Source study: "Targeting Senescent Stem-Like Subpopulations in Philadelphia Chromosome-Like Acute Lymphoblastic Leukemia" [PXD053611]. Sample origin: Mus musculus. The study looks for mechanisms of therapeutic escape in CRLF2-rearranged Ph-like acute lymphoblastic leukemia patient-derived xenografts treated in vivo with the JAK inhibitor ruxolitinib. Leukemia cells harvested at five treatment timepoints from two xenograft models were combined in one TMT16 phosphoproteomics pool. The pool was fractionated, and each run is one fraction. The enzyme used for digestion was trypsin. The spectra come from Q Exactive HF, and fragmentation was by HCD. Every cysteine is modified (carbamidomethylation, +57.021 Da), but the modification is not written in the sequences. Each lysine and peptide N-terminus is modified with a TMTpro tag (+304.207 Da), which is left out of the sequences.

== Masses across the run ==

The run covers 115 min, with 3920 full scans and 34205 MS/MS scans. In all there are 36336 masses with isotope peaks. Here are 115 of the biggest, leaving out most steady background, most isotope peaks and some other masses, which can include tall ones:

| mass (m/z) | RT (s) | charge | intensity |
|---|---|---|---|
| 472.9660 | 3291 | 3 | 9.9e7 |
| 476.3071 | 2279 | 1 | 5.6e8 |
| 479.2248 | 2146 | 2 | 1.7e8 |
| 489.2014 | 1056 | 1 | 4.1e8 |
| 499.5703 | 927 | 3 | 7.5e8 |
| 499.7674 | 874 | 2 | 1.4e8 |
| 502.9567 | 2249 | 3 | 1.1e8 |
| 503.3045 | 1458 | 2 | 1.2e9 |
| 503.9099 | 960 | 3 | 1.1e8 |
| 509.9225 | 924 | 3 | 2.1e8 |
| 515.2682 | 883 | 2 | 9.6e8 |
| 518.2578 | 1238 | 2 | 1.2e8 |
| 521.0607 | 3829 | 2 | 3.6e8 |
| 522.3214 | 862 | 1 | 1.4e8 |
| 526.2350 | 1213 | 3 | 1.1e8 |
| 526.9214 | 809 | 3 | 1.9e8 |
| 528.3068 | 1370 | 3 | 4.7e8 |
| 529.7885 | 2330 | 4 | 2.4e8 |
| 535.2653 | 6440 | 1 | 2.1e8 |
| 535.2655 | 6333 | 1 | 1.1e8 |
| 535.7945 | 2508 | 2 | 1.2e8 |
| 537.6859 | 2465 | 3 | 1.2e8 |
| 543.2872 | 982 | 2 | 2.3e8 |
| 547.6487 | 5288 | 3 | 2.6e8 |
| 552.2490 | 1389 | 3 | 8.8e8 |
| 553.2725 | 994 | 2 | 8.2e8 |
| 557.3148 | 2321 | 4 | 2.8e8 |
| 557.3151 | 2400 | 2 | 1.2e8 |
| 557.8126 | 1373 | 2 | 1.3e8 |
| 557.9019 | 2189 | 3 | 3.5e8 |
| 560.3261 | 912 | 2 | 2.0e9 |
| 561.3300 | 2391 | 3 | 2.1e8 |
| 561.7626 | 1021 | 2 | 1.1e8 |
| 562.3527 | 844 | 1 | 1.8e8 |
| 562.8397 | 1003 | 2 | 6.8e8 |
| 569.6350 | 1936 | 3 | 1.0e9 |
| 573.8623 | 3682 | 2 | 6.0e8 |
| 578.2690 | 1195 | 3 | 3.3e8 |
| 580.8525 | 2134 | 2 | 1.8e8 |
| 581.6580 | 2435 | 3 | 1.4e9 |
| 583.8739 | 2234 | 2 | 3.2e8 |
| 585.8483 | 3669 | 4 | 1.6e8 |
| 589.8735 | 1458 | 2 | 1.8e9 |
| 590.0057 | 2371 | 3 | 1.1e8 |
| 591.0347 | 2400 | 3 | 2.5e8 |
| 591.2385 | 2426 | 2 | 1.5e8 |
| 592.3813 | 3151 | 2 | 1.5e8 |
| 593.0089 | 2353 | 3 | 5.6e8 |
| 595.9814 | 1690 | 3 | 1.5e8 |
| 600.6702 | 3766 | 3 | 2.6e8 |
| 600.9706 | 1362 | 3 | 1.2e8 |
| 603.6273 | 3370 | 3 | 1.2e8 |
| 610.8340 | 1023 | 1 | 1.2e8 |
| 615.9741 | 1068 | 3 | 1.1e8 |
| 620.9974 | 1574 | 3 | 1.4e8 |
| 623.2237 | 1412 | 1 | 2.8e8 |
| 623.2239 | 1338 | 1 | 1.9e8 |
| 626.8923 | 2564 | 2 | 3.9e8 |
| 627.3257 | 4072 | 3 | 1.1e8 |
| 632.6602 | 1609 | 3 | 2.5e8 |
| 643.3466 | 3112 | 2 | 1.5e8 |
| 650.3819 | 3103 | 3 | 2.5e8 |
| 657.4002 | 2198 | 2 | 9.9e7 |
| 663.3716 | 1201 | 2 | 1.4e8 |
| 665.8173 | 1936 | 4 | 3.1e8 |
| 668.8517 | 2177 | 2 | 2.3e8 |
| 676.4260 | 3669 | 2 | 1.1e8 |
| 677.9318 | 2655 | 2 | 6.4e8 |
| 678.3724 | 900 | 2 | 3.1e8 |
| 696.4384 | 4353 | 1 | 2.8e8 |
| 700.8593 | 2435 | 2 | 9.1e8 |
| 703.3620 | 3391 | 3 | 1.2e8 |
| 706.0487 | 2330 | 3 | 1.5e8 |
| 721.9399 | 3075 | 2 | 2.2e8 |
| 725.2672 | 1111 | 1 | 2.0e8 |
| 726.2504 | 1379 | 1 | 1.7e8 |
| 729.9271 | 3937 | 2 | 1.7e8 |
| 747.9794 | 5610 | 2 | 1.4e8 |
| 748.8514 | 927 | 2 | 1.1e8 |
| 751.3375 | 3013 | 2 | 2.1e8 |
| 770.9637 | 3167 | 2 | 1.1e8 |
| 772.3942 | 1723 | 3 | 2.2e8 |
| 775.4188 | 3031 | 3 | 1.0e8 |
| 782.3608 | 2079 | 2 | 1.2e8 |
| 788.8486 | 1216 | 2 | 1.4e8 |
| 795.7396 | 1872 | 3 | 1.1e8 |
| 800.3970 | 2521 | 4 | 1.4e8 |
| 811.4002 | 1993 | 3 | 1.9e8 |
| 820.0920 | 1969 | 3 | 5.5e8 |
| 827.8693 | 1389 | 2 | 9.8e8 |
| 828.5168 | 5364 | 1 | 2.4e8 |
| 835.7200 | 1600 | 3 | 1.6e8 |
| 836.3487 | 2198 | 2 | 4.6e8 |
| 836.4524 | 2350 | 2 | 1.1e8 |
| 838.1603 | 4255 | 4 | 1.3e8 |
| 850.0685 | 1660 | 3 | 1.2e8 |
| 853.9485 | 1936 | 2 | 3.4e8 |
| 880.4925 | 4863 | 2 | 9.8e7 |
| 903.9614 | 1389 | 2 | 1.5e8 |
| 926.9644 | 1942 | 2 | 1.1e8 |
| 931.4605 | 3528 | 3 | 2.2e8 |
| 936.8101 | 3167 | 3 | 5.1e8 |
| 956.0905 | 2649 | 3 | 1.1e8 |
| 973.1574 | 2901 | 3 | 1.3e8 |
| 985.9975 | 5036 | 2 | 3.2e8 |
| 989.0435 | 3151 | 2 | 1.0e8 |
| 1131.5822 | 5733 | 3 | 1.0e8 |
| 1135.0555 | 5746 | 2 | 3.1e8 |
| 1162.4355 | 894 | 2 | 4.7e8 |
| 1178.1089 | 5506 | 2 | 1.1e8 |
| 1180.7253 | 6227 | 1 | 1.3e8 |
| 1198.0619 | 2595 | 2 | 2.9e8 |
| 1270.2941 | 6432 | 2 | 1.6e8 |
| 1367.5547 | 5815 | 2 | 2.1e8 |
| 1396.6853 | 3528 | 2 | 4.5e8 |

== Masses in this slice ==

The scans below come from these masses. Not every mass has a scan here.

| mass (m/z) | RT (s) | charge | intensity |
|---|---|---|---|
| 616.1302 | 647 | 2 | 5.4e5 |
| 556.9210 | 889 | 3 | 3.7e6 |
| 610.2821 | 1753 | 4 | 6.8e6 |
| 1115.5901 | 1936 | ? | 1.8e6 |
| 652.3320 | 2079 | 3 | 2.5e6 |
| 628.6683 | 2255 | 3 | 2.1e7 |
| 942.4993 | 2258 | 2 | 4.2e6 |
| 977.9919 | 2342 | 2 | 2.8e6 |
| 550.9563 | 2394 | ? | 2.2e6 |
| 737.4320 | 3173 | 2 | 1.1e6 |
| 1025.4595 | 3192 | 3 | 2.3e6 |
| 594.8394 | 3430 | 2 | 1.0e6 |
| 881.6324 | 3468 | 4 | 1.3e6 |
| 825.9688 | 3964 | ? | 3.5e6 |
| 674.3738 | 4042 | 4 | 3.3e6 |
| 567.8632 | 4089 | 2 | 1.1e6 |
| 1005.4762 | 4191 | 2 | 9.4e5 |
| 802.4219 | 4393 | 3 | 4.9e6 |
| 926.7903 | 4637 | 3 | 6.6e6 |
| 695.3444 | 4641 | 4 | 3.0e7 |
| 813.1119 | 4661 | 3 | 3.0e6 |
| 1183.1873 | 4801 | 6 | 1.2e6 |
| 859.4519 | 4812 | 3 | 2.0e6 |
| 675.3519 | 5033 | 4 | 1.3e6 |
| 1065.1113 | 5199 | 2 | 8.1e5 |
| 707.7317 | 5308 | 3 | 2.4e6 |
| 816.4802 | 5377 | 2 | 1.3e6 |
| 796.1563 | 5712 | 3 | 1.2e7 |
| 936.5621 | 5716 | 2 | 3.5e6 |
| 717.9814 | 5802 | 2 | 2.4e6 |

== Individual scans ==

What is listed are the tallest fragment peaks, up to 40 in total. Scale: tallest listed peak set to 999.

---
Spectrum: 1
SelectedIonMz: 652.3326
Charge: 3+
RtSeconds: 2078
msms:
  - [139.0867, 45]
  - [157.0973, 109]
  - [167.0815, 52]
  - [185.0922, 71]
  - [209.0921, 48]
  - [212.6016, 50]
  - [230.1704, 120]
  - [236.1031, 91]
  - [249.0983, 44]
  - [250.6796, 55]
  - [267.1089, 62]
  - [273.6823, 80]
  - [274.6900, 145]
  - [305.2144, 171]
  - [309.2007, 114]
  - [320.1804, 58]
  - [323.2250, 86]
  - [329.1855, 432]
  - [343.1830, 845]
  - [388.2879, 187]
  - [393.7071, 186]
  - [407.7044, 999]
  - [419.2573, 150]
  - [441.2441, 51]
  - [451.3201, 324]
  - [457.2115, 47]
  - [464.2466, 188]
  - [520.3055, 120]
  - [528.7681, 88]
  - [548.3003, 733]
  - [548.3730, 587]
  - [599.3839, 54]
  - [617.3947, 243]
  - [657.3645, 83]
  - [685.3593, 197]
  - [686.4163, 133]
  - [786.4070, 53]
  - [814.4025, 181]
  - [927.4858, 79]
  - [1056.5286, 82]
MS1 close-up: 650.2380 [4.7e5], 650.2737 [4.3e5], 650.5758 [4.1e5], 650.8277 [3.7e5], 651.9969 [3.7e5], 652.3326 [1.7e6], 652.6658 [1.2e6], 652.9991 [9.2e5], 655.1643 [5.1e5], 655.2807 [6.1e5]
Peak annotations: 657.3645: b8²⁺, 1056.5286: y9-H3PO4, 528.7681: y9-H3PO4²⁺, 305.2144: tag ion
Suggested sequence: RPWGRPCVQAS(ph)TR (10%) / GALT(ph)SITNLATS(ph)LAR isolated at M+2 (5%) / GALT(ph)SITNLAT(ph)SLAR isolated at M+2 (5%)

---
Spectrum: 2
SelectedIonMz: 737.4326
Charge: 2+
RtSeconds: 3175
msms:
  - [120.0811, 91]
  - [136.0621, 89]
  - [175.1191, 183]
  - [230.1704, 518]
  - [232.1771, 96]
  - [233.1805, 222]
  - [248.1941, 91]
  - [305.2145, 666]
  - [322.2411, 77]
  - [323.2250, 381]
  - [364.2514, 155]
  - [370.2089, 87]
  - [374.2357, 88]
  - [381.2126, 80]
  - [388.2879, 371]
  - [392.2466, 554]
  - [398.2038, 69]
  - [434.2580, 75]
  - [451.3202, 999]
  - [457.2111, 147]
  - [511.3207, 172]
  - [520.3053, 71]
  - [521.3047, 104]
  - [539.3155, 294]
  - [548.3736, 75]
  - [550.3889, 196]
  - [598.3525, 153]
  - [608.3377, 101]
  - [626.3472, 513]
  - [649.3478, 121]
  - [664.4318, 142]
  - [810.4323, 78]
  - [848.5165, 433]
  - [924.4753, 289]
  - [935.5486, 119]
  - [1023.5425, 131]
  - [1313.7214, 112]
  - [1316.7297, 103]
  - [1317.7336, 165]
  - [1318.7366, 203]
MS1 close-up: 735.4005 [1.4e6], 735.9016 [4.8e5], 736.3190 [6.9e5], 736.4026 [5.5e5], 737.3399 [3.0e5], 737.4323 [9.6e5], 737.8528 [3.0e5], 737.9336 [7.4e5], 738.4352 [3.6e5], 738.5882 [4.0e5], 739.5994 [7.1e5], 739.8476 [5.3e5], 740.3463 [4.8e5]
Peak annotations: 451.3202: y1 +K, 550.3889: y2 +V, 664.4318: y3 +N, 848.5165: y5 +PS, 935.5486: y6 +S, 392.2466: b1 +S, 539.3155: b2 +F, 626.3472: b3 +S, 810.4323: b5 +PS, 924.4753: b6 +N, 1023.5425: b7 +V, 521.3047: b2-H2O, 608.3377: b3-H2O, 364.2514: a1, 511.3207: a2, 598.3525: a3, 398.2038: internal PSNV, 120.0811: imm. F, 305.2145: tag ion
Suggested sequence: SFSPSNVK (99%)

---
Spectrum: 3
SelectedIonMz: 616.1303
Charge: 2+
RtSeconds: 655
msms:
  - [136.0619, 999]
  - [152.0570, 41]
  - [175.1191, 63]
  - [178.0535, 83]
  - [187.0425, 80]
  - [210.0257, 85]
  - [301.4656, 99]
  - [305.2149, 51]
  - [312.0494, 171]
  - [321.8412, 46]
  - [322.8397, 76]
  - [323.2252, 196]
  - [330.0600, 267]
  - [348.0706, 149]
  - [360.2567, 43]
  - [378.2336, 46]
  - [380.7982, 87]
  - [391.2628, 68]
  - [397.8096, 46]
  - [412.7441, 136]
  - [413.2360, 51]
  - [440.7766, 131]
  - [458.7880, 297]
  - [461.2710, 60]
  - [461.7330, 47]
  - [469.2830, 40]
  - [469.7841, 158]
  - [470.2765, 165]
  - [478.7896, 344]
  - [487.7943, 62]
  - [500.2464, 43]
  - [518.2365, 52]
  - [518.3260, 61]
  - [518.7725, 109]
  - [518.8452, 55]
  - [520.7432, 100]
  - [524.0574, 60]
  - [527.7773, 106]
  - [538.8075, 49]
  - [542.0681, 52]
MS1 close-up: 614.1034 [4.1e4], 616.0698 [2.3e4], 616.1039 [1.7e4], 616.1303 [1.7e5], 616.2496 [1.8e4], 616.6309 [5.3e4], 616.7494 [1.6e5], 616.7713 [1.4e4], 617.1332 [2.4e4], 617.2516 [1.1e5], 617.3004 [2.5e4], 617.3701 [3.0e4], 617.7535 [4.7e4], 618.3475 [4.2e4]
Peak annotations: no assignments
Suggested sequence: no peptide assigned

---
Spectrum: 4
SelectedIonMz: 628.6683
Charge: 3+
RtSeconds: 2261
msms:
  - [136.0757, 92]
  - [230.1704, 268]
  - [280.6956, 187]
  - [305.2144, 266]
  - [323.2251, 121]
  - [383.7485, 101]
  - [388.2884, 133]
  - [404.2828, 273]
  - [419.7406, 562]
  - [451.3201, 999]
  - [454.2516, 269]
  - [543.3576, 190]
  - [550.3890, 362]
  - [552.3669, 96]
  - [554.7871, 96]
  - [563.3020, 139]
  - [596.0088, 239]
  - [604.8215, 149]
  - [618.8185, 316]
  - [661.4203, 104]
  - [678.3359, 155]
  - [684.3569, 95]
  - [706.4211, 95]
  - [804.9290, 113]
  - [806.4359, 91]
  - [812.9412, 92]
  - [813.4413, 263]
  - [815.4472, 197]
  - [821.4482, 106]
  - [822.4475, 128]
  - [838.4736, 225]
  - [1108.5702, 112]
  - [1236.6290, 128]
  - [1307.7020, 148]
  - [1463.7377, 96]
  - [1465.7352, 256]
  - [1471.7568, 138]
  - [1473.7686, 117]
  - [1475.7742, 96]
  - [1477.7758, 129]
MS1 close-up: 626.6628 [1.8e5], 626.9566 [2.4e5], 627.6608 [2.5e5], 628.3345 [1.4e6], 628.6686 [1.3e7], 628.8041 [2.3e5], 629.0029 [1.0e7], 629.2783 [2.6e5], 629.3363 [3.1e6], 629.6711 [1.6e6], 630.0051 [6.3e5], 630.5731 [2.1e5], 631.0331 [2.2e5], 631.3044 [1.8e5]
Peak annotations: 451.3201: y1 +K, 550.3890: y2 +V, 404.2828: b1 +V, 280.6956: b2²⁺ +R, 838.4736: b4 +YD, 419.7406: b4²⁺, 661.4203: y3-NH3, 543.3576: b2-NH3, 706.4211: b3-NH3, 821.4482: b4-NH3, 454.2516: b5-H3PO4²⁺, 1108.5702: b7-H3PO4, 554.7871: b7-H3PO4²⁺, 1236.6290: b8-H3PO4, 618.8185: b8-H3PO4²⁺, 596.0088: p-H3PO4³⁺, 136.0757: imm. Y, 305.2144: tag ion
Suggested sequence: VRYDS(ph)SNQVK (95%) / VRYDSS(ph)NQVK (5%)
Same sequence; the site is what is uncertain.

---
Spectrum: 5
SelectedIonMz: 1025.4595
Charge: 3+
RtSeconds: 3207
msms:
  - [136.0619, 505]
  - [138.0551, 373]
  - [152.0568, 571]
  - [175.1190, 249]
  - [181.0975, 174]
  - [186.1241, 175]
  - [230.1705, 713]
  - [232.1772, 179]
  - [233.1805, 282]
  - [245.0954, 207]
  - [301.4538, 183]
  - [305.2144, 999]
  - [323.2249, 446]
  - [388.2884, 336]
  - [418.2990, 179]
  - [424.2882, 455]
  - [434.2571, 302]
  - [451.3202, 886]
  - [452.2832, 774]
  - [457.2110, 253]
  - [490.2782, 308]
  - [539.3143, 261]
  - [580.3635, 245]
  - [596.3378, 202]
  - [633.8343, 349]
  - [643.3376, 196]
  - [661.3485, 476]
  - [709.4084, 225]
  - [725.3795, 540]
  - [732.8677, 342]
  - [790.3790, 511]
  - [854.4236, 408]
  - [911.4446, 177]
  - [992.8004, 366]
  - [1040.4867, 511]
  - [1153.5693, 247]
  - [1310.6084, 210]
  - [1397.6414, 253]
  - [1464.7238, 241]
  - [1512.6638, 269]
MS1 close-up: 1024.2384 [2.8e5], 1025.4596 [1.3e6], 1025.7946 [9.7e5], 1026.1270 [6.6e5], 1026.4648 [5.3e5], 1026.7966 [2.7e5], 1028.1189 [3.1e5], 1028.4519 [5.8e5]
Peak annotations: 451.3202: y1 +K, 580.3635: y2 +E, 709.4084: y3 +E, 490.2782: y5²⁺ +NR, 633.8343: y8²⁺ +GTE, 452.2832: b1 +F, 539.3143: b2 +S, 596.3378: b3 +G, 725.3795: b4 +E, 854.4236: b5 +E, 911.4446: b6 +G, 1040.4867: b7 +E, 1153.5693: b8 +I, 1397.6414: b10 +ED, 1512.6638: b11 +D, 1464.7238: y10-H3PO4, 732.8677: y10-H3PO4²⁺, 790.3790: y11-H3PO4²⁺, 424.2882: a1, 992.8004: p-H3PO4³⁺, 305.2144: tag ion
Suggested sequence: FSGEEGEIEDDES(ph)GTENREEK (90%) / FSGEEGEIEDDESGT(ph)ENREEK (10%)
Same sequence; the site is what is uncertain.

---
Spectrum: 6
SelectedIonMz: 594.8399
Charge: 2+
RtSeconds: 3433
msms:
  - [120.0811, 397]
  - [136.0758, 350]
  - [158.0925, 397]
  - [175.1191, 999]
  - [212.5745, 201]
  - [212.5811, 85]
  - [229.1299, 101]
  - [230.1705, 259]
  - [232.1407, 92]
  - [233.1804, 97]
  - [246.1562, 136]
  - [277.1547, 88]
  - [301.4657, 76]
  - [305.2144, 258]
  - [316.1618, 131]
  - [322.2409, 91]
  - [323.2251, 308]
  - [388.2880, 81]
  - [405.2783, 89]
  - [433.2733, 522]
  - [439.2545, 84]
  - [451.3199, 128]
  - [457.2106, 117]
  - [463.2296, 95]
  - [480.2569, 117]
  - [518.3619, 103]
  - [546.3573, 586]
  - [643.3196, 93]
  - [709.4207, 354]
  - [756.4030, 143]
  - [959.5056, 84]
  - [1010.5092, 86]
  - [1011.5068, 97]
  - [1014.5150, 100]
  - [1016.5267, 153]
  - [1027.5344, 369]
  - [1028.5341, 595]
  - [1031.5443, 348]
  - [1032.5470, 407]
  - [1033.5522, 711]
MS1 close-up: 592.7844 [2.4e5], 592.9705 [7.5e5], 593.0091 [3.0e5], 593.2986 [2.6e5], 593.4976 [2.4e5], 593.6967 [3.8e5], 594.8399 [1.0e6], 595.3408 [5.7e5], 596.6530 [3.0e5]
Peak annotations: 175.1191: y1 +R, 246.1562: y2 +A, 480.2569: y4 +FS, 643.3196: y5 +Y, 756.4030: y6 +L, 433.2733: b1 +Q, 546.3573: b2 +L, 709.4207: b3 +Y, 158.0925: y1-NH3, 229.1299: y2-NH3, 316.1618: y3-NH3, 463.2296: y4-NH3, 405.2783: a1, 518.3619: a2, 277.1547: internal LY, 120.0811: imm. F, 136.0758: imm. Y, 305.2144: tag ion
Suggested sequence: QLYFSAR (95%)

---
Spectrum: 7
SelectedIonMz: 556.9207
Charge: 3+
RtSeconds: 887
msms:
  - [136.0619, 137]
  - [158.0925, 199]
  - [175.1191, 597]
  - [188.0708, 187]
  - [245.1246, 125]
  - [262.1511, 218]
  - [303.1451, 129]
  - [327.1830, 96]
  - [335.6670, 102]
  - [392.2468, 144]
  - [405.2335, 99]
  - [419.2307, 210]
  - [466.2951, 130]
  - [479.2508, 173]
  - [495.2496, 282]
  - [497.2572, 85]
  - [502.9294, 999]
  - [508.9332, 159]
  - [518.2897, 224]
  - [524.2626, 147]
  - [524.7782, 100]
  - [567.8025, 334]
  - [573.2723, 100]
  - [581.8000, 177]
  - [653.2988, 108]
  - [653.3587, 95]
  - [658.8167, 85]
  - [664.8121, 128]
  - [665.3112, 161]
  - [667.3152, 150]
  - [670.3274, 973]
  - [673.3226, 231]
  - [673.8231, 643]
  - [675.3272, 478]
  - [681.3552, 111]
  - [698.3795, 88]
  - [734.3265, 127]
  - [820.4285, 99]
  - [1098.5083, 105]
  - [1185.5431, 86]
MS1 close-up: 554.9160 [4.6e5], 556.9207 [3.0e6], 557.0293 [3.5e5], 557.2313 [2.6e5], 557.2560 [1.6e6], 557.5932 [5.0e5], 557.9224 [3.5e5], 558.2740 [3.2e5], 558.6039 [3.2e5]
Peak annotations: 175.1191: y1 +R, 262.1511: y2 +S, 734.3265: y6, 392.2468: b1 +S, 158.0925: y1-NH3, 245.1246: y2-NH3, 573.2723: y5-CH4SO, 670.3274: y6-CH4SO, 518.2897: b3-H3PO4, 681.3552: b4-H3PO4, 419.2307: b5-H3PO4²⁺, 524.7782: b7-H3PO4²⁺, 581.8000: b8-H3PO4²⁺, 524.2626: p-H3PO4³⁺
Suggested sequence: SGS(ph)YRPNNM(ox)SR (95%)

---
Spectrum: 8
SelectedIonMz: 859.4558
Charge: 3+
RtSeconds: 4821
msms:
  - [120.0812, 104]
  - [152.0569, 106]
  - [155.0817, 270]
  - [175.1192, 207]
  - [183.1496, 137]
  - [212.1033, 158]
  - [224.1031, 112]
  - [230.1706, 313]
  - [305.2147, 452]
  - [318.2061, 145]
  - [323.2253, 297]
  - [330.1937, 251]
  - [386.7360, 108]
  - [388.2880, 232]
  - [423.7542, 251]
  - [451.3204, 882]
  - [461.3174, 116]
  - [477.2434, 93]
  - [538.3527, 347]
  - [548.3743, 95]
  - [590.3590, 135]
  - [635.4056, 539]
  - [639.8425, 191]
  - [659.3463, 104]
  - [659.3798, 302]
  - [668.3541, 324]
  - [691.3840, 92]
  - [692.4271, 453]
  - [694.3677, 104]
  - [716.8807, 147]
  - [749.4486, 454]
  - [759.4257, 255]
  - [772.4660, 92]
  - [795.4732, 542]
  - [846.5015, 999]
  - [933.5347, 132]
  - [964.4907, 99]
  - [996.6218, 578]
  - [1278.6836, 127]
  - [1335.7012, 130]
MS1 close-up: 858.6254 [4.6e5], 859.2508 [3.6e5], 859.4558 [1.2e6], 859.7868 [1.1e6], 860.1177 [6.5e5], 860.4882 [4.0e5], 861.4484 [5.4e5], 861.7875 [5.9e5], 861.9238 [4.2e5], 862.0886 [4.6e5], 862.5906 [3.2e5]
Peak annotations: 451.3204: y1 +K, 538.3527: y2 +S, 635.4056: y3 +P, 318.2061: y3²⁺, 692.4271: y4 +G, 749.4486: y5 +G, 846.5015: y6 +P, 423.7542: y6²⁺, 933.5347: y7 +S, 461.3174: b1 +R, 590.3590: b2 +E, 659.3798: b3-H3PO4, 330.1937: b3-H3PO4²⁺, 772.4660: b4-H3PO4, 386.7360: b4-H3PO4²⁺, 477.2434: b5-H2O²⁺, 1278.6836: b9-H3PO4, 639.8425: b9-H3PO4²⁺, 1335.7012: b10-H3PO4, 668.3541: b10-H3PO4²⁺, 716.8807: b11-H3PO4²⁺, 155.0817: internal GP, 212.1033: internal PGG, 120.0812: imm. F, 305.2147: tag ion
Suggested sequence: RES(ph)LTSFGNGPLSPGGPSK (90%)

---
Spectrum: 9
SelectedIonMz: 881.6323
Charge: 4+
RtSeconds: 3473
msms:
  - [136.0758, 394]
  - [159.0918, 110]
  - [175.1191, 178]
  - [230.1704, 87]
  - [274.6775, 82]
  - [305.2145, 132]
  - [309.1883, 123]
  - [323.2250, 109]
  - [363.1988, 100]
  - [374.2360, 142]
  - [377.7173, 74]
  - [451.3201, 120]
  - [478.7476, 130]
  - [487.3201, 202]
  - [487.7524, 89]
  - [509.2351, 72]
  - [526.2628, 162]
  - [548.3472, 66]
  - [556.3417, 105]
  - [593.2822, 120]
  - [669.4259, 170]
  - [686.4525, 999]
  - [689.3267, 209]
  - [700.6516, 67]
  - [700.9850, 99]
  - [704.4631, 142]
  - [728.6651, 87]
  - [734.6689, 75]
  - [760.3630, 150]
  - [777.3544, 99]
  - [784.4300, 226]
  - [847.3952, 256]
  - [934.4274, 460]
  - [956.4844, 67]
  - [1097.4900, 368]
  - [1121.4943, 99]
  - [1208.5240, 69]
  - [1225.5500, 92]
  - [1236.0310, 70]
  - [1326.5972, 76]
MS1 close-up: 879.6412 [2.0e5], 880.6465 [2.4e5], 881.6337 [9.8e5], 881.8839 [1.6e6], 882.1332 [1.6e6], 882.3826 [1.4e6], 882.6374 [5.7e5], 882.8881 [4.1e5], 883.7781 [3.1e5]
Peak annotations: 175.1191: y1 +R, 363.1988: y3 +TS, 526.2628: y4 +Y, 689.3267: y5 +Y, 760.3630: y6 +A, 847.3952: y7 +S, 934.4274: y8 +S, 1097.4900: y9 +Y, 1225.5500: y10 +Q, 1326.5972: y11 +T, 548.3472: b2 +SR, 274.6775: b2²⁺, 509.2351: y4-NH3, 1208.5240: y10-NH3, 309.1883: b3-H3PO4²⁺, 377.7173: b4-H3PO4²⁺, 956.4844: b6-H3PO4, 478.7476: b6-H3PO4²⁺, 593.2822: b8-H3PO4²⁺, 136.0758: imm. Y, 159.0918: imm. W, 305.2145: tag ion
Suggested sequence: SRS(ph)HSDNDRPNCSWNTQYSSAYYTSR (85%) / S(ph)RSHSDNDRPNCSWNTQYSSAYYTSR (10%)
Same sequence; the site is what is uncertain.

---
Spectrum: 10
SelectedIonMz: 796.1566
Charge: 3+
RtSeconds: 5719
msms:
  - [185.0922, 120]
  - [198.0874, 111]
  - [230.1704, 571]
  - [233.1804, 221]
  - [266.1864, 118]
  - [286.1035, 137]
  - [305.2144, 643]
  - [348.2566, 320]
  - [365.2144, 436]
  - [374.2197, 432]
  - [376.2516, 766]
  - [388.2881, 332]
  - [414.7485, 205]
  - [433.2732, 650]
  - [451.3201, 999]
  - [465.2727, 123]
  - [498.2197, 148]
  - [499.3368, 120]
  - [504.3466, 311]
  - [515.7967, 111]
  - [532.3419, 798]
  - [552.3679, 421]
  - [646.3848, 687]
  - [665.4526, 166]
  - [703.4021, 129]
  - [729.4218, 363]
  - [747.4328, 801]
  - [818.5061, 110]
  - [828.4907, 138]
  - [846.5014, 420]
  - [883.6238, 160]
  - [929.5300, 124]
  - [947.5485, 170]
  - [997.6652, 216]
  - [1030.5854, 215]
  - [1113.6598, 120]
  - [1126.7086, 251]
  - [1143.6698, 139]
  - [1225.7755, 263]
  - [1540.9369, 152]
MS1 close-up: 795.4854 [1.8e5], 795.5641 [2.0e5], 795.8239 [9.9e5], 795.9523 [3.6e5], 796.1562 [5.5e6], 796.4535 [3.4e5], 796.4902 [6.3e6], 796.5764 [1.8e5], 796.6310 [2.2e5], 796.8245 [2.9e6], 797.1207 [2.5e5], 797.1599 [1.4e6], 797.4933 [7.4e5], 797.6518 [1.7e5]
Peak annotations: 451.3201: y1 +K, 883.6238: y2 +K, 997.6652: y3 +N, 499.3368: y3²⁺, 1126.7086: y4 +E, 1225.7755: y5 +V, 376.2516: b1 +A, 433.2732: b2 +G, 532.3419: b3 +V, 646.3848: b4 +N, 747.4328: b5 +T, 846.5014: b6 +V, 947.5485: b7 +T, 729.4218: b5-H2O, 828.4907: b6-H2O, 929.5300: b7-H2O, 1030.5854: b8-H2O, 1143.6698: b9-H2O, 348.2566: a1, 504.3466: a3, 818.5061: a6, 305.2144: tag ion
Suggested sequence: AGVNTVTTLVENKK (99%)

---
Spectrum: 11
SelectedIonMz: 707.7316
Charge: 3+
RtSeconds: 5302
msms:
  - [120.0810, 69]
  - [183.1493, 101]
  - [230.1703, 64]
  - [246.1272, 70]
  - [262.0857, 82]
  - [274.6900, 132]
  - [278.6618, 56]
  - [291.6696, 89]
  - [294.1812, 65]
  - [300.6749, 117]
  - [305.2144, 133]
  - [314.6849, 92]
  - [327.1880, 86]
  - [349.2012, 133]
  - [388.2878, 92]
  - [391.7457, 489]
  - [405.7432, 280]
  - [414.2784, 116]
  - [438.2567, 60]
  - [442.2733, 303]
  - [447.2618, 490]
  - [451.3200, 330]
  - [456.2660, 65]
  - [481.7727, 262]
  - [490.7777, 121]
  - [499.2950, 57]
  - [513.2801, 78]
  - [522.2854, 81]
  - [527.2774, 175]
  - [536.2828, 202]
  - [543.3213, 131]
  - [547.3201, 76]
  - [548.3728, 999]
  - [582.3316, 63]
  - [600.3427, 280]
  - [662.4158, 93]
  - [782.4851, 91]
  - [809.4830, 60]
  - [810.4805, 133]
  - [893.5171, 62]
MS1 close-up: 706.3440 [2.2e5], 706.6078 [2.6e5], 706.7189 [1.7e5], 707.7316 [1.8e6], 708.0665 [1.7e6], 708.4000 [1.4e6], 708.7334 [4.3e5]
Peak annotations: 451.3200: y1 +K, 548.3728: y2 +P, 274.6900: y2²⁺, 662.4158: y3 +N, 809.4830: y4 +F, 442.2733: b1 +H, 543.3213: b2 +T, 600.3427: b3 +G, 300.6749: b3²⁺, 349.2012: b4²⁺ +P, 810.4805: b5 +I, 405.7432: b5²⁺, 456.2660: b6²⁺ +T, 536.2828: b7²⁺ +C, 582.3316: b3-H2O, 291.6696: b3-H2O²⁺, 893.5171: b6-H2O, 447.2618: b6-H2O²⁺, 527.2774: b7-H2O²⁺, 414.2784: a1, 782.4851: a5, 262.0857: internal TC, 120.0810: imm. F, 305.2144: tag ion
Suggested sequence: HTGPITCLQFNPK (99%)

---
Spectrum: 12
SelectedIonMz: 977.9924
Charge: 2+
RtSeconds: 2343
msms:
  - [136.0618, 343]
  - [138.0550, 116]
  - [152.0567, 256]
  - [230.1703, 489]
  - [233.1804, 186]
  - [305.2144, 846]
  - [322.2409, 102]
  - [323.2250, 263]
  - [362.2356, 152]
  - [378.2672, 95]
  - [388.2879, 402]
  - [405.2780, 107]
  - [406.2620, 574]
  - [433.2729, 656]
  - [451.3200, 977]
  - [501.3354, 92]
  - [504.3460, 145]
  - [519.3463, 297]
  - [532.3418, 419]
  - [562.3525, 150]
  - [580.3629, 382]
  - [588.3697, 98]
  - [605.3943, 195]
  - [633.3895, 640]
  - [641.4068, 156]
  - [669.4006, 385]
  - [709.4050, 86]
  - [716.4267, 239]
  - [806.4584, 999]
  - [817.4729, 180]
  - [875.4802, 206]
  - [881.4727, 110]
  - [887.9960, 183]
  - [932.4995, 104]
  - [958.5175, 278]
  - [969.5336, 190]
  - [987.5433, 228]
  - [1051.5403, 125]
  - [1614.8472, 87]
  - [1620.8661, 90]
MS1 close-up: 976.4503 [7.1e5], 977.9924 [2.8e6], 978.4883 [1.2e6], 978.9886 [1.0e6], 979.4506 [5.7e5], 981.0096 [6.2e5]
Peak annotations: 451.3200: y1 +K, 580.3629: y2 +E, 709.4050: y3 +E, 806.4584: y4 +P, 406.2620: b1 +T, 519.3463: b2 +L, 633.3895: b3 +N, 881.4727: b5 +M(ox)T, 562.3525: y2-H2O, 875.4802: y5-H3PO4, 501.3354: b2-H2O, 716.4267: b4-CH4SO, 817.4729: b5-CH4SO, 1051.5403: b7-H3PO4, 378.2672: a1, 605.3943: a3, 305.2144: tag ion
Suggested sequence: TLNM(ox)TTS(ph)PEEK (95%)

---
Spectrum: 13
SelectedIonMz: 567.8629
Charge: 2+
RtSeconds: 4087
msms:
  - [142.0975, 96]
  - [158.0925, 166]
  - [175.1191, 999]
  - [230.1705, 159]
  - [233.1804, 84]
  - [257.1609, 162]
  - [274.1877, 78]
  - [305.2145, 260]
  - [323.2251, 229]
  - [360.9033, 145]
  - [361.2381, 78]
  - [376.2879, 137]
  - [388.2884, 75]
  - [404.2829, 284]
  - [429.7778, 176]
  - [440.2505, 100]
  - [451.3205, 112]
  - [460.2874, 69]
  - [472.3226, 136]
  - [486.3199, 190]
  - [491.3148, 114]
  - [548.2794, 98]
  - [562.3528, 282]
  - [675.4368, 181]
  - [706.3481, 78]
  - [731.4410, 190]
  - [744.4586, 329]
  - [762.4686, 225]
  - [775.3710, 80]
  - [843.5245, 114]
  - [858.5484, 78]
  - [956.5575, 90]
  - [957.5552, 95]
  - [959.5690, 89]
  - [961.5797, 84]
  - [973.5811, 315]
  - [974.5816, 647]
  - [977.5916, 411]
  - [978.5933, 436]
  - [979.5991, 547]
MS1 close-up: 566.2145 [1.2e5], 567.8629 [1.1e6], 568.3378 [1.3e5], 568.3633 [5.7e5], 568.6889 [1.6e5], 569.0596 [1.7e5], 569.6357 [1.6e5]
Peak annotations: 175.1191: y1 +R, 274.1877: y2 +V, 460.2874: y4 +SV, 731.4410: y7 +SAL, 404.2829: b1 +V, 491.3148: b2 +S, 562.3528: b3 +A, 675.4368: b4 +L, 762.4686: b5 +S, 158.0925: y1-NH3, 257.1609: y2-NH3, 744.4586: b5-H2O, 843.5245: b6-H2O, 376.2879: a1, 305.2145: tag ion
Suggested sequence: VSALSVVR (99%)

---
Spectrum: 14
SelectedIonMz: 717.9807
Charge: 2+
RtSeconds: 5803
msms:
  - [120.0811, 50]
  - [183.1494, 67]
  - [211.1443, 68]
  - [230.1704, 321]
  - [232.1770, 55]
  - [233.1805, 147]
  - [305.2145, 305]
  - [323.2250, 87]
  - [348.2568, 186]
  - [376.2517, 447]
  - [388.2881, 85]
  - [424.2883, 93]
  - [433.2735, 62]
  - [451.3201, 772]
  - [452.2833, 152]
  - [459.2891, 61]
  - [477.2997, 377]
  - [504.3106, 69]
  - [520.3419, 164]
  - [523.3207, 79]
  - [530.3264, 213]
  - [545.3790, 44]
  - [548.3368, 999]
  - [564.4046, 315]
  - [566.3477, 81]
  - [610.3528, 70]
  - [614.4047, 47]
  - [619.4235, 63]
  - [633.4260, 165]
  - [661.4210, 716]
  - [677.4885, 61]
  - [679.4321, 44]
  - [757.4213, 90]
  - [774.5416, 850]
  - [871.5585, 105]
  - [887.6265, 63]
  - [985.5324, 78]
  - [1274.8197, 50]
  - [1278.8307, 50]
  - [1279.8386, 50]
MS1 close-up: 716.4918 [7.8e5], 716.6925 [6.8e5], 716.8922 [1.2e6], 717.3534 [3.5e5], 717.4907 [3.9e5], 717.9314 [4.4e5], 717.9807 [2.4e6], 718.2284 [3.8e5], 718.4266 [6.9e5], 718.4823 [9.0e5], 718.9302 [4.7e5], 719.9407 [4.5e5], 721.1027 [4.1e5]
Peak annotations: 451.3201: y1 +K, 564.4046: y2 +L, 677.4885: y3 +L, 774.5416: y4 +P, 887.6265: y5 +L, 376.2517: b1 +A, 477.2997: b2 +T, 548.3368: b3 +A, 661.4210: b4 +L, 871.5585: b6 +PL, 459.2891: b2-H2O, 530.3264: b3-H2O, 348.2568: a1, 520.3419: a3, 633.4260: a4, 183.1494: internal LP-CO, 211.1443: internal LP, 305.2145: tag ion
Suggested sequence: ATALPLLK (99%)

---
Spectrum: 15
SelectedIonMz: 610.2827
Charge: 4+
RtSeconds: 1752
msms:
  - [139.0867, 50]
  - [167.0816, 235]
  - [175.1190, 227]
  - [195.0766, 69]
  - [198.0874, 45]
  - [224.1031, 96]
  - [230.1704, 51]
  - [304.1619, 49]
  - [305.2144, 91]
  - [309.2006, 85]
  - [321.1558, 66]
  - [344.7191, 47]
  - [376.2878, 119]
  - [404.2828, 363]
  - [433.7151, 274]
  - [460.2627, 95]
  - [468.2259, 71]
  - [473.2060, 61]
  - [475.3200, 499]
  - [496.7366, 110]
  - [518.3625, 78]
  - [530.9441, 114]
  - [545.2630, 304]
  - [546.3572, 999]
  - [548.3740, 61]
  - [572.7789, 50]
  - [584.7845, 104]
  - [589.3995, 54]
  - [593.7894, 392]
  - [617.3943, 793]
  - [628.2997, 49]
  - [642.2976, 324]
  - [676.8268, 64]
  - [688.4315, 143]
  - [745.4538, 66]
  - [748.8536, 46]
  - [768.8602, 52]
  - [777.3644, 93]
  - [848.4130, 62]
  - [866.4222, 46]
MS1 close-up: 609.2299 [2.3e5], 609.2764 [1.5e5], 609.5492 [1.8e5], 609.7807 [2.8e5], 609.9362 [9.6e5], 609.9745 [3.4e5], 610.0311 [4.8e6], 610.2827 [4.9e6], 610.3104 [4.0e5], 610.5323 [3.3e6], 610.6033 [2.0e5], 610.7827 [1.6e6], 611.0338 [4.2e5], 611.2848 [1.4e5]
Peak annotations: 175.1190: y1 +R, 304.1619: y2 +E, 460.2627: y3 +R, 866.4222: b5, 848.4130: b5-H2O, 305.2144: tag ion
Suggested sequence: ATEMEAES(ph)RSLMEQ(deam)RER (20%) / ATEMEAES(ph)RSLMEQRER isolated at M+1 (15%) / ATEMEAESRS(ph)LMEQRER isolated at M+1 (15%)

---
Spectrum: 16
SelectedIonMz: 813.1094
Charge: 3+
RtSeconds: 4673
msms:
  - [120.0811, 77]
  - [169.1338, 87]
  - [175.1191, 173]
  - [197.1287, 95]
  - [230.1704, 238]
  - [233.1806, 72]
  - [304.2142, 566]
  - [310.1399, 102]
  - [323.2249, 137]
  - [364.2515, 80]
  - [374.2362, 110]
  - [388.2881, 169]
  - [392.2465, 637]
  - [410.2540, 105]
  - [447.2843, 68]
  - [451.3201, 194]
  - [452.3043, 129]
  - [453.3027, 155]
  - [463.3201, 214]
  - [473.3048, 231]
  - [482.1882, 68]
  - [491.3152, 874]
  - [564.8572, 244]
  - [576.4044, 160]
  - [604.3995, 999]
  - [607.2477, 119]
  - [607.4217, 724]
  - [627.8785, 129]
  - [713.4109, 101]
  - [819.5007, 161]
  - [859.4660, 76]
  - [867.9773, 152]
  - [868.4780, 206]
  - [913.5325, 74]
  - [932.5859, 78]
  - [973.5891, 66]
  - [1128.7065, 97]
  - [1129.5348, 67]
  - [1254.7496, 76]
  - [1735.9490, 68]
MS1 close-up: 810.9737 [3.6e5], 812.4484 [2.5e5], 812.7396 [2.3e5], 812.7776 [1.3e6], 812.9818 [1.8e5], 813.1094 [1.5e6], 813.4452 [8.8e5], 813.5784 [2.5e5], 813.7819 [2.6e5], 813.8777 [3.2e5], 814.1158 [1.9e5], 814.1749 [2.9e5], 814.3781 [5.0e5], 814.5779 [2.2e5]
Peak annotations: no assignments
Suggested sequence: no confident match

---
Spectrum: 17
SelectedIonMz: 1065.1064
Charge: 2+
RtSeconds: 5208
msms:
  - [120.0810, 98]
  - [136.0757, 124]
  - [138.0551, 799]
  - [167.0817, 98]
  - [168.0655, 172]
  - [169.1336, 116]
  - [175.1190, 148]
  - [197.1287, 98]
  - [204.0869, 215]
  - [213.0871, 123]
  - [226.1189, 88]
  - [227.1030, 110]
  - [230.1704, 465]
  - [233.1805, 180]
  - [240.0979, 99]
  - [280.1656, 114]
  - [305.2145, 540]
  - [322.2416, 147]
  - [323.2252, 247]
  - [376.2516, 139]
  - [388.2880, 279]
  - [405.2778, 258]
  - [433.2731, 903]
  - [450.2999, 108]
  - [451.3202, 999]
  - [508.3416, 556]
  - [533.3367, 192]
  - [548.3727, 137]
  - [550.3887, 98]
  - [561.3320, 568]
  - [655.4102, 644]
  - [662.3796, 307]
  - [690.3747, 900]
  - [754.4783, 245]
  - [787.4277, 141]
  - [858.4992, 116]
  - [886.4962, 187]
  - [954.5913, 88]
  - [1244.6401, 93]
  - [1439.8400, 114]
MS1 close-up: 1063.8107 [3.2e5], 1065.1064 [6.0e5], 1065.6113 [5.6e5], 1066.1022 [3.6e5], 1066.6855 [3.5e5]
Peak annotations: 451.3202: y1 +K, 508.3416: y2 +G, 655.4102: y3 +F, 754.4783: y4 +V, 954.5913: y6 +SL, 1439.8400: y11, 433.2731: b1 +Q, 561.3320: b2 +Q, 690.3747: b3 +E, 787.4277: b4 +P, 886.4962: b5 +V, 1244.6401: b9-H2O, 405.2778: a1, 533.3367: a2, 662.3796: a3, 858.4992: a5, 169.1336: internal PV-CO, 197.1287: internal PV, 227.1030: internal EP, 120.0810: imm. F, 305.2145: tag ion
Suggested sequence: QQEPVTSTSLVFGK (99%)

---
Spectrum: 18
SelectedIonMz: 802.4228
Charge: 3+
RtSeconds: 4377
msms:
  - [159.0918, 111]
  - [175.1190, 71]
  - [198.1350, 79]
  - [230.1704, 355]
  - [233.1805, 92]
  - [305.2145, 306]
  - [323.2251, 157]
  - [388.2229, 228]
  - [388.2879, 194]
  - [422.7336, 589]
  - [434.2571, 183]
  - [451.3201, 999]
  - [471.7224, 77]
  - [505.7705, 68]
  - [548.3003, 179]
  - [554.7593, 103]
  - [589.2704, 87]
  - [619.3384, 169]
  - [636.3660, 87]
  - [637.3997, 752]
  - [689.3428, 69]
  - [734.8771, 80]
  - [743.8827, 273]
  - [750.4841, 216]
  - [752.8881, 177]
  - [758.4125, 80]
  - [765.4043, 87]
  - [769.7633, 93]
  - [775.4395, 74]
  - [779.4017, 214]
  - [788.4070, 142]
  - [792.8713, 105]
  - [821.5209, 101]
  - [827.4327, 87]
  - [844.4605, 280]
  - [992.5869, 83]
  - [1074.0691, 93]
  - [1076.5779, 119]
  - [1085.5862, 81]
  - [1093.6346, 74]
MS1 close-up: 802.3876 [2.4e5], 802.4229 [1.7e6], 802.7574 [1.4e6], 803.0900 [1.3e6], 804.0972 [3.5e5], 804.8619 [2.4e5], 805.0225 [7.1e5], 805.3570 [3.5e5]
Peak annotations: 451.3201: y1 +K, 637.3997: y2 +W, 750.4841: y3 +L, 821.5209: y4 +A, 992.5869: y6 +GN, 1093.6346: y7 +T, 434.2571: b1 +E, 548.3003: b2 +N, 619.3384: b3 +A, 775.4395: b4 +R, 388.2229: b4²⁺, 471.7224: b5²⁺ +S(ph), 792.8713: b12²⁺, 758.4125: b4-NH3, 844.4605: b5-H3PO4, 422.7336: b5-H3PO4²⁺, 554.7593: b7-H2O²⁺, 743.8827: b12-H3PO4²⁺, 779.4017: b13-H3PO4²⁺, 769.7633: p-H3PO4³⁺, 159.0918: imm. W, 305.2145: tag ion
Suggested sequence: ENARS(ph)PSSVTGNALWK (99%)

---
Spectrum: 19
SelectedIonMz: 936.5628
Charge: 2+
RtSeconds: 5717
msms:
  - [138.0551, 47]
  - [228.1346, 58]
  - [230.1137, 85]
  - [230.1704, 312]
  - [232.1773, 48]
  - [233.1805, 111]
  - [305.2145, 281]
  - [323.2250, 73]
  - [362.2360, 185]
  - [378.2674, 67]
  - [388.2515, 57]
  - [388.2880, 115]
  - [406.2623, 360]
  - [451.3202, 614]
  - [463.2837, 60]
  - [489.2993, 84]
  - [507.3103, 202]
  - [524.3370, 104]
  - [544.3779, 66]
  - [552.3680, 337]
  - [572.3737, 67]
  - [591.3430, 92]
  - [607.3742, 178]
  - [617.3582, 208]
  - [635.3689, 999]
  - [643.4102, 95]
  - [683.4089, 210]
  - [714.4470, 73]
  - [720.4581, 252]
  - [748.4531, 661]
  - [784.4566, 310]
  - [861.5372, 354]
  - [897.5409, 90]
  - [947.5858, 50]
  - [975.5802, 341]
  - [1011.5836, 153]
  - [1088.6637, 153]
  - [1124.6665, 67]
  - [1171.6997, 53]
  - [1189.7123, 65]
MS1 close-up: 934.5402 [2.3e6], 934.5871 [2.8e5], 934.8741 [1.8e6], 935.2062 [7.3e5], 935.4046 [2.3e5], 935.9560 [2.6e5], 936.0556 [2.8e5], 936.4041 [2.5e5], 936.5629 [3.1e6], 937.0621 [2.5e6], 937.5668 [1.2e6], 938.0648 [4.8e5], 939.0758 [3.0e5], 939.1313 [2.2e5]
Peak annotations: 451.3202: y1 +K, 552.3680: y2 +T, 683.4089: y3 +M, 784.4566: y4 +T, 897.5409: y5 +I, 1011.5836: y6 +N, 1124.6665: y7 +I, 406.2623: b1 +T, 507.3103: b2 +T, 635.3689: b3 +Q, 748.4531: b4 +I, 861.5372: b5 +I, 975.5802: b6 +N, 1088.6637: b7 +I, 1189.7123: b8 +T, 489.2993: b2-H2O, 617.3582: b3-H2O, 1171.6997: b8-H2O, 378.2674: a1, 607.3742: a3, 720.4581: a4, 947.5858: a6, 228.1346: internal IN, 230.1137: internal TQ, 305.2145: tag ion
Suggested sequence: TTQIINITMTK (99%)

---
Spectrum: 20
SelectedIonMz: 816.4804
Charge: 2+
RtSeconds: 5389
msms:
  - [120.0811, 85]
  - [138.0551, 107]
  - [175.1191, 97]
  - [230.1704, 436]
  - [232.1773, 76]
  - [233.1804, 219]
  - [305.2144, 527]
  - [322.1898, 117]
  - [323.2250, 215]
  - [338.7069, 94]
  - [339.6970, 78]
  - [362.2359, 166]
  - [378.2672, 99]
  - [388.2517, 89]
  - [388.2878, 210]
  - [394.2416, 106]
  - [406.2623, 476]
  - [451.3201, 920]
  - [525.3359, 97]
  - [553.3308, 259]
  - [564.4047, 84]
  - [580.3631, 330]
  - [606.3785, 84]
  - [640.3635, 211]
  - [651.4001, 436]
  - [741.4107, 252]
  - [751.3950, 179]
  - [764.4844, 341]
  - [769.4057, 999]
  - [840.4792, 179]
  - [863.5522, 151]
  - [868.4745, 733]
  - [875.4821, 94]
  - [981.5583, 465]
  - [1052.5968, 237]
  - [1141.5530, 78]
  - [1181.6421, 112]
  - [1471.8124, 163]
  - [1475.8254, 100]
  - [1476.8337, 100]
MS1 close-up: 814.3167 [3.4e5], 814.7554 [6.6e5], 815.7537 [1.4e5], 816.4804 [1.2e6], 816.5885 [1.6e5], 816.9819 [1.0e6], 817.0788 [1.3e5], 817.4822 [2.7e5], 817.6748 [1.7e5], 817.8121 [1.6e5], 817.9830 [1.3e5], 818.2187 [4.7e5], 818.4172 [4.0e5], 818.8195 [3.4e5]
Peak annotations: 451.3201: y1 +K, 580.3631: y2 +E, 651.4001: y3 +A, 764.4844: y4 +L, 863.5522: y5 +V, 406.2623: b1 +T, 553.3308: b2 +F, 640.3635: b3 +S, 769.4057: b4 +E, 868.4745: b5 +V, 981.5583: b6 +L, 1052.5968: b7 +A, 1181.6421: b8 +E, 751.3950: b4-H2O, 378.2672: a1, 525.3359: a2, 741.4107: a4, 840.4792: a5, 120.0811: imm. F, 305.2144: tag ion
Suggested sequence: TFSEVLAEK (99%)

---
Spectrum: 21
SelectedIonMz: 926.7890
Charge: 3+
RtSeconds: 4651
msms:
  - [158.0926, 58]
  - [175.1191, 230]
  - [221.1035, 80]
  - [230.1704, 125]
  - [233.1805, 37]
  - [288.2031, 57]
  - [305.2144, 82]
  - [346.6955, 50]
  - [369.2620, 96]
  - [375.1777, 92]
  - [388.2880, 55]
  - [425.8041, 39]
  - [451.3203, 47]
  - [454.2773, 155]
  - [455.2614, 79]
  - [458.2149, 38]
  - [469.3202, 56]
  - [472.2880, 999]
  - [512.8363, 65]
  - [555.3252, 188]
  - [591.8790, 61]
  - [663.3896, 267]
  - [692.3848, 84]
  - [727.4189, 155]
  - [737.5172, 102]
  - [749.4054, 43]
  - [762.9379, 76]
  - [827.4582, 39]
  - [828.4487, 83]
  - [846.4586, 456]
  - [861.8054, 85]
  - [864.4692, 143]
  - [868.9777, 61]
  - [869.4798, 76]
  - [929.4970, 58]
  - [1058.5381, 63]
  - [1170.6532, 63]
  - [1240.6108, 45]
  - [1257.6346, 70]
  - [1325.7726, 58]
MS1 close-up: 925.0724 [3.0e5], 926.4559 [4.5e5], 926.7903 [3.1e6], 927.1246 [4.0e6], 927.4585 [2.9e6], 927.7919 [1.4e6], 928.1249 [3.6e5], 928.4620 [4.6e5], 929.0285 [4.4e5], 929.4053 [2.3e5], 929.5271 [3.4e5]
Peak annotations: 175.1191: y1 +R, 288.2031: y2 +L, 472.2880: y4 +PS, 737.5172: b1 +K, 369.2620: b1²⁺, 425.8041: b2²⁺ +L, 469.3202: b3²⁺ +S, 512.8363: b4²⁺ +S, 1325.7726: b6 +WD, 663.3896: b6²⁺, 727.4189: b7²⁺ +Q, 762.9379: b8²⁺ +A, 827.4582: b9²⁺ +E, 158.0926: y1-NH3, 454.2773: y4-H2O, 455.2614: y4-NH3, 555.3252: y5-H3PO4, 692.3848: y6-H3PO4, 346.6955: y6-H3PO4²⁺, 749.4054: y7-H3PO4, 846.4586: y8-H3PO4, 868.9777: b10-H3PO4²⁺, 305.2144: tag ion, 869.4798: b10-H3PO4²⁺ 13C
Suggested sequence: KLSSWDQAET(ph)PGHT(ph)PSLR (98%)

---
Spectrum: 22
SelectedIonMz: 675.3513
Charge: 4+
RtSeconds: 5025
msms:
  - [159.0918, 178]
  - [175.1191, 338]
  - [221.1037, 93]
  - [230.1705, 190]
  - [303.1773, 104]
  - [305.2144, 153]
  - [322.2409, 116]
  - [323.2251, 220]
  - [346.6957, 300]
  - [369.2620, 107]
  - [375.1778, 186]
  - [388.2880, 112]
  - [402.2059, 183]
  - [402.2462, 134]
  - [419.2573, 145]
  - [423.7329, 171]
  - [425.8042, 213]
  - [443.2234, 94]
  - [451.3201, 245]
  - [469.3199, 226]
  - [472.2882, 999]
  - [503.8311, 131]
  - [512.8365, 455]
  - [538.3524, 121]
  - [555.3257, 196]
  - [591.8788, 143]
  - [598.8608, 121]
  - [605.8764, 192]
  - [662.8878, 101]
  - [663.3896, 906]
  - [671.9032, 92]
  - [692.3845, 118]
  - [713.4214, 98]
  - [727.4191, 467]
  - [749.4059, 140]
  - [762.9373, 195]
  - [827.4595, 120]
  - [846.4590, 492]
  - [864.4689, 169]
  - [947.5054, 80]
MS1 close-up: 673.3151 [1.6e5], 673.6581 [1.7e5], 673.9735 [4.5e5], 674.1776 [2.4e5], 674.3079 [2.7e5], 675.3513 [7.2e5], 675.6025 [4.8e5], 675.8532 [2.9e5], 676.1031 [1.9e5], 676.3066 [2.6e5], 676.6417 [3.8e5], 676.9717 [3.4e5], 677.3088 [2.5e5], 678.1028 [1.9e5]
Compared with scan 21, this peptide measures about 79.97 Da lighter. The peaks in common include that scan's b3²⁺, b4²⁺, b6²⁺, b7²⁺, b8²⁺, b9²⁺, y1 and y4.
Peak annotations: 175.1191: y1 +R, 472.2882: y4 +PSL, 369.2620: b1²⁺ +K, 425.8042: b2²⁺ +L, 469.3199: b3²⁺ +S, 512.8365: b4²⁺ +S, 605.8764: b5²⁺ +W, 663.3896: b6²⁺ +D, 727.4191: b7²⁺ +Q, 762.9373: b8²⁺ +A, 827.4595: b9²⁺ +E, 555.3257: y5-H3PO4, 692.3845: y6-H3PO4, 346.6957: y6-H3PO4²⁺, 749.4059: y7-H3PO4, 846.4590: y8-H3PO4, 423.7329: y8-H3PO4²⁺, 947.5054: y9-H3PO4, 503.8311: b4-H2O²⁺, 159.0918: imm. W, 305.2144: tag ion
Suggested sequence: KLSSWDQAETPGHT(ph)PSLR (99%)

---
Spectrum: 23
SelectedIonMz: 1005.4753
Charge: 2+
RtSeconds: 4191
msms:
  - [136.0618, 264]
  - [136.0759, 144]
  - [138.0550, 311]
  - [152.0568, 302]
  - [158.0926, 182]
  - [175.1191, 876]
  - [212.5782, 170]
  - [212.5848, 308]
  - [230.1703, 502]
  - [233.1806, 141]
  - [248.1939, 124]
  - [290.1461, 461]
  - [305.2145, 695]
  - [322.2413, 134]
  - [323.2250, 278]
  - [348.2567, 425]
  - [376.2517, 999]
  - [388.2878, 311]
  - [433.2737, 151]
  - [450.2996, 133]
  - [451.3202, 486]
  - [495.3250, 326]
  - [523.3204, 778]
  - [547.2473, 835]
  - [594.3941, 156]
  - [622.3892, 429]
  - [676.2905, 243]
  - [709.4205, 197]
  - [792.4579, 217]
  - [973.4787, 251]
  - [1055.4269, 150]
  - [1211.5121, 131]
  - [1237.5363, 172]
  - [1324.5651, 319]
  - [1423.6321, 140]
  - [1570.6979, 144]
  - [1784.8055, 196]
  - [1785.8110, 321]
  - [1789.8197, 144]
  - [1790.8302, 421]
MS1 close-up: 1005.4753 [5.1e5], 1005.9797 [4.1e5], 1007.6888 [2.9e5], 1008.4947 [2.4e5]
Peak annotations: 175.1191: y1 +R, 290.1461: y2 +D, 547.2473: y5 +GAE, 676.2905: y6 +E, 1055.4269: y9 +YSE, 376.2517: b1 +A, 523.3204: b2 +F, 622.3892: b3 +V, 709.4205: b4 +S, 158.0926: y1-NH3, 1237.5363: y11-CH4SO, 1324.5651: y12-CH4SO, 1423.6321: y13-CH4SO, 1570.6979: y14-CH4SO, 792.4579: b5-CH4SO, 348.2567: a1, 495.3250: a2, 594.3941: a3, 973.4787: p-CH4SO²⁺, 136.0759: imm. Y, 305.2145: tag ion
Suggested sequence: AFVSM(ox)VYSEEGAEDR (99%)

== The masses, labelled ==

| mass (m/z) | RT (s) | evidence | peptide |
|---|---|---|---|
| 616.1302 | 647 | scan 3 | not assigned |
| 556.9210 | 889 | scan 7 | SGS(ph)YRPNNM(ox)SR |
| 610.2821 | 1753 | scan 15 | ATEMEAES(ph)RSLMEQ(deam)RER (only a guess) |
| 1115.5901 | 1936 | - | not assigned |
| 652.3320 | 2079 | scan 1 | RPWGRPCVQAS(ph)TR (only a guess) |
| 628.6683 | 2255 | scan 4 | VRYDS(ph)SNQVK (site uncertain) |
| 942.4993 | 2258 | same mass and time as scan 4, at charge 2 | VRYDS(ph)SNQVK (site uncertain) |
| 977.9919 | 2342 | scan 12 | TLNM(ox)TTS(ph)PEEK |
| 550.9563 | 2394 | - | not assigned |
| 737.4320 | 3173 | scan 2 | SFSPSNVK |
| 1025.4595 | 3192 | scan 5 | FSGEEGEIEDDES(ph)GTENREEK (site uncertain) |
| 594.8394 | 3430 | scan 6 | QLYFSAR |
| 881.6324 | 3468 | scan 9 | SRS(ph)HSDNDRPNCSWNTQYSSAYYTSR (site uncertain) |
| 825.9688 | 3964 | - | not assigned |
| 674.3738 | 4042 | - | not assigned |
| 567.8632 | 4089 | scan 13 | VSALSVVR |
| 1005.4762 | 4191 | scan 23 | AFVSM(ox)VYSEEGAEDR |
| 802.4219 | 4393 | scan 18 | ENARS(ph)PSSVTGNALWK |
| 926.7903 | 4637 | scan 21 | KLSSWDQAET(ph)PGHT(ph)PSLR |
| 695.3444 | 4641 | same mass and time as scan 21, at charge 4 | KLSSWDQAET(ph)PGHT(ph)PSLR |
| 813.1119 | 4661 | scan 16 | not assigned |
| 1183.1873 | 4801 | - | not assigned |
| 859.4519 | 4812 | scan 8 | RES(ph)LTSFGNGPLSPGGPSK |
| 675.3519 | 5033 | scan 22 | KLSSWDQAETPGHT(ph)PSLR |
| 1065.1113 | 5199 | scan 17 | QQEPVTSTSLVFGK |
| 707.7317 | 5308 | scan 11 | HTGPITCLQFNPK |
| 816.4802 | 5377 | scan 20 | TFSEVLAEK |
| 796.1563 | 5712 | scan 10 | AGVNTVTTLVENKK |
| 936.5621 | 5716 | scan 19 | TTQIINITMTK |
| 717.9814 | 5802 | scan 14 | ATALPLLK |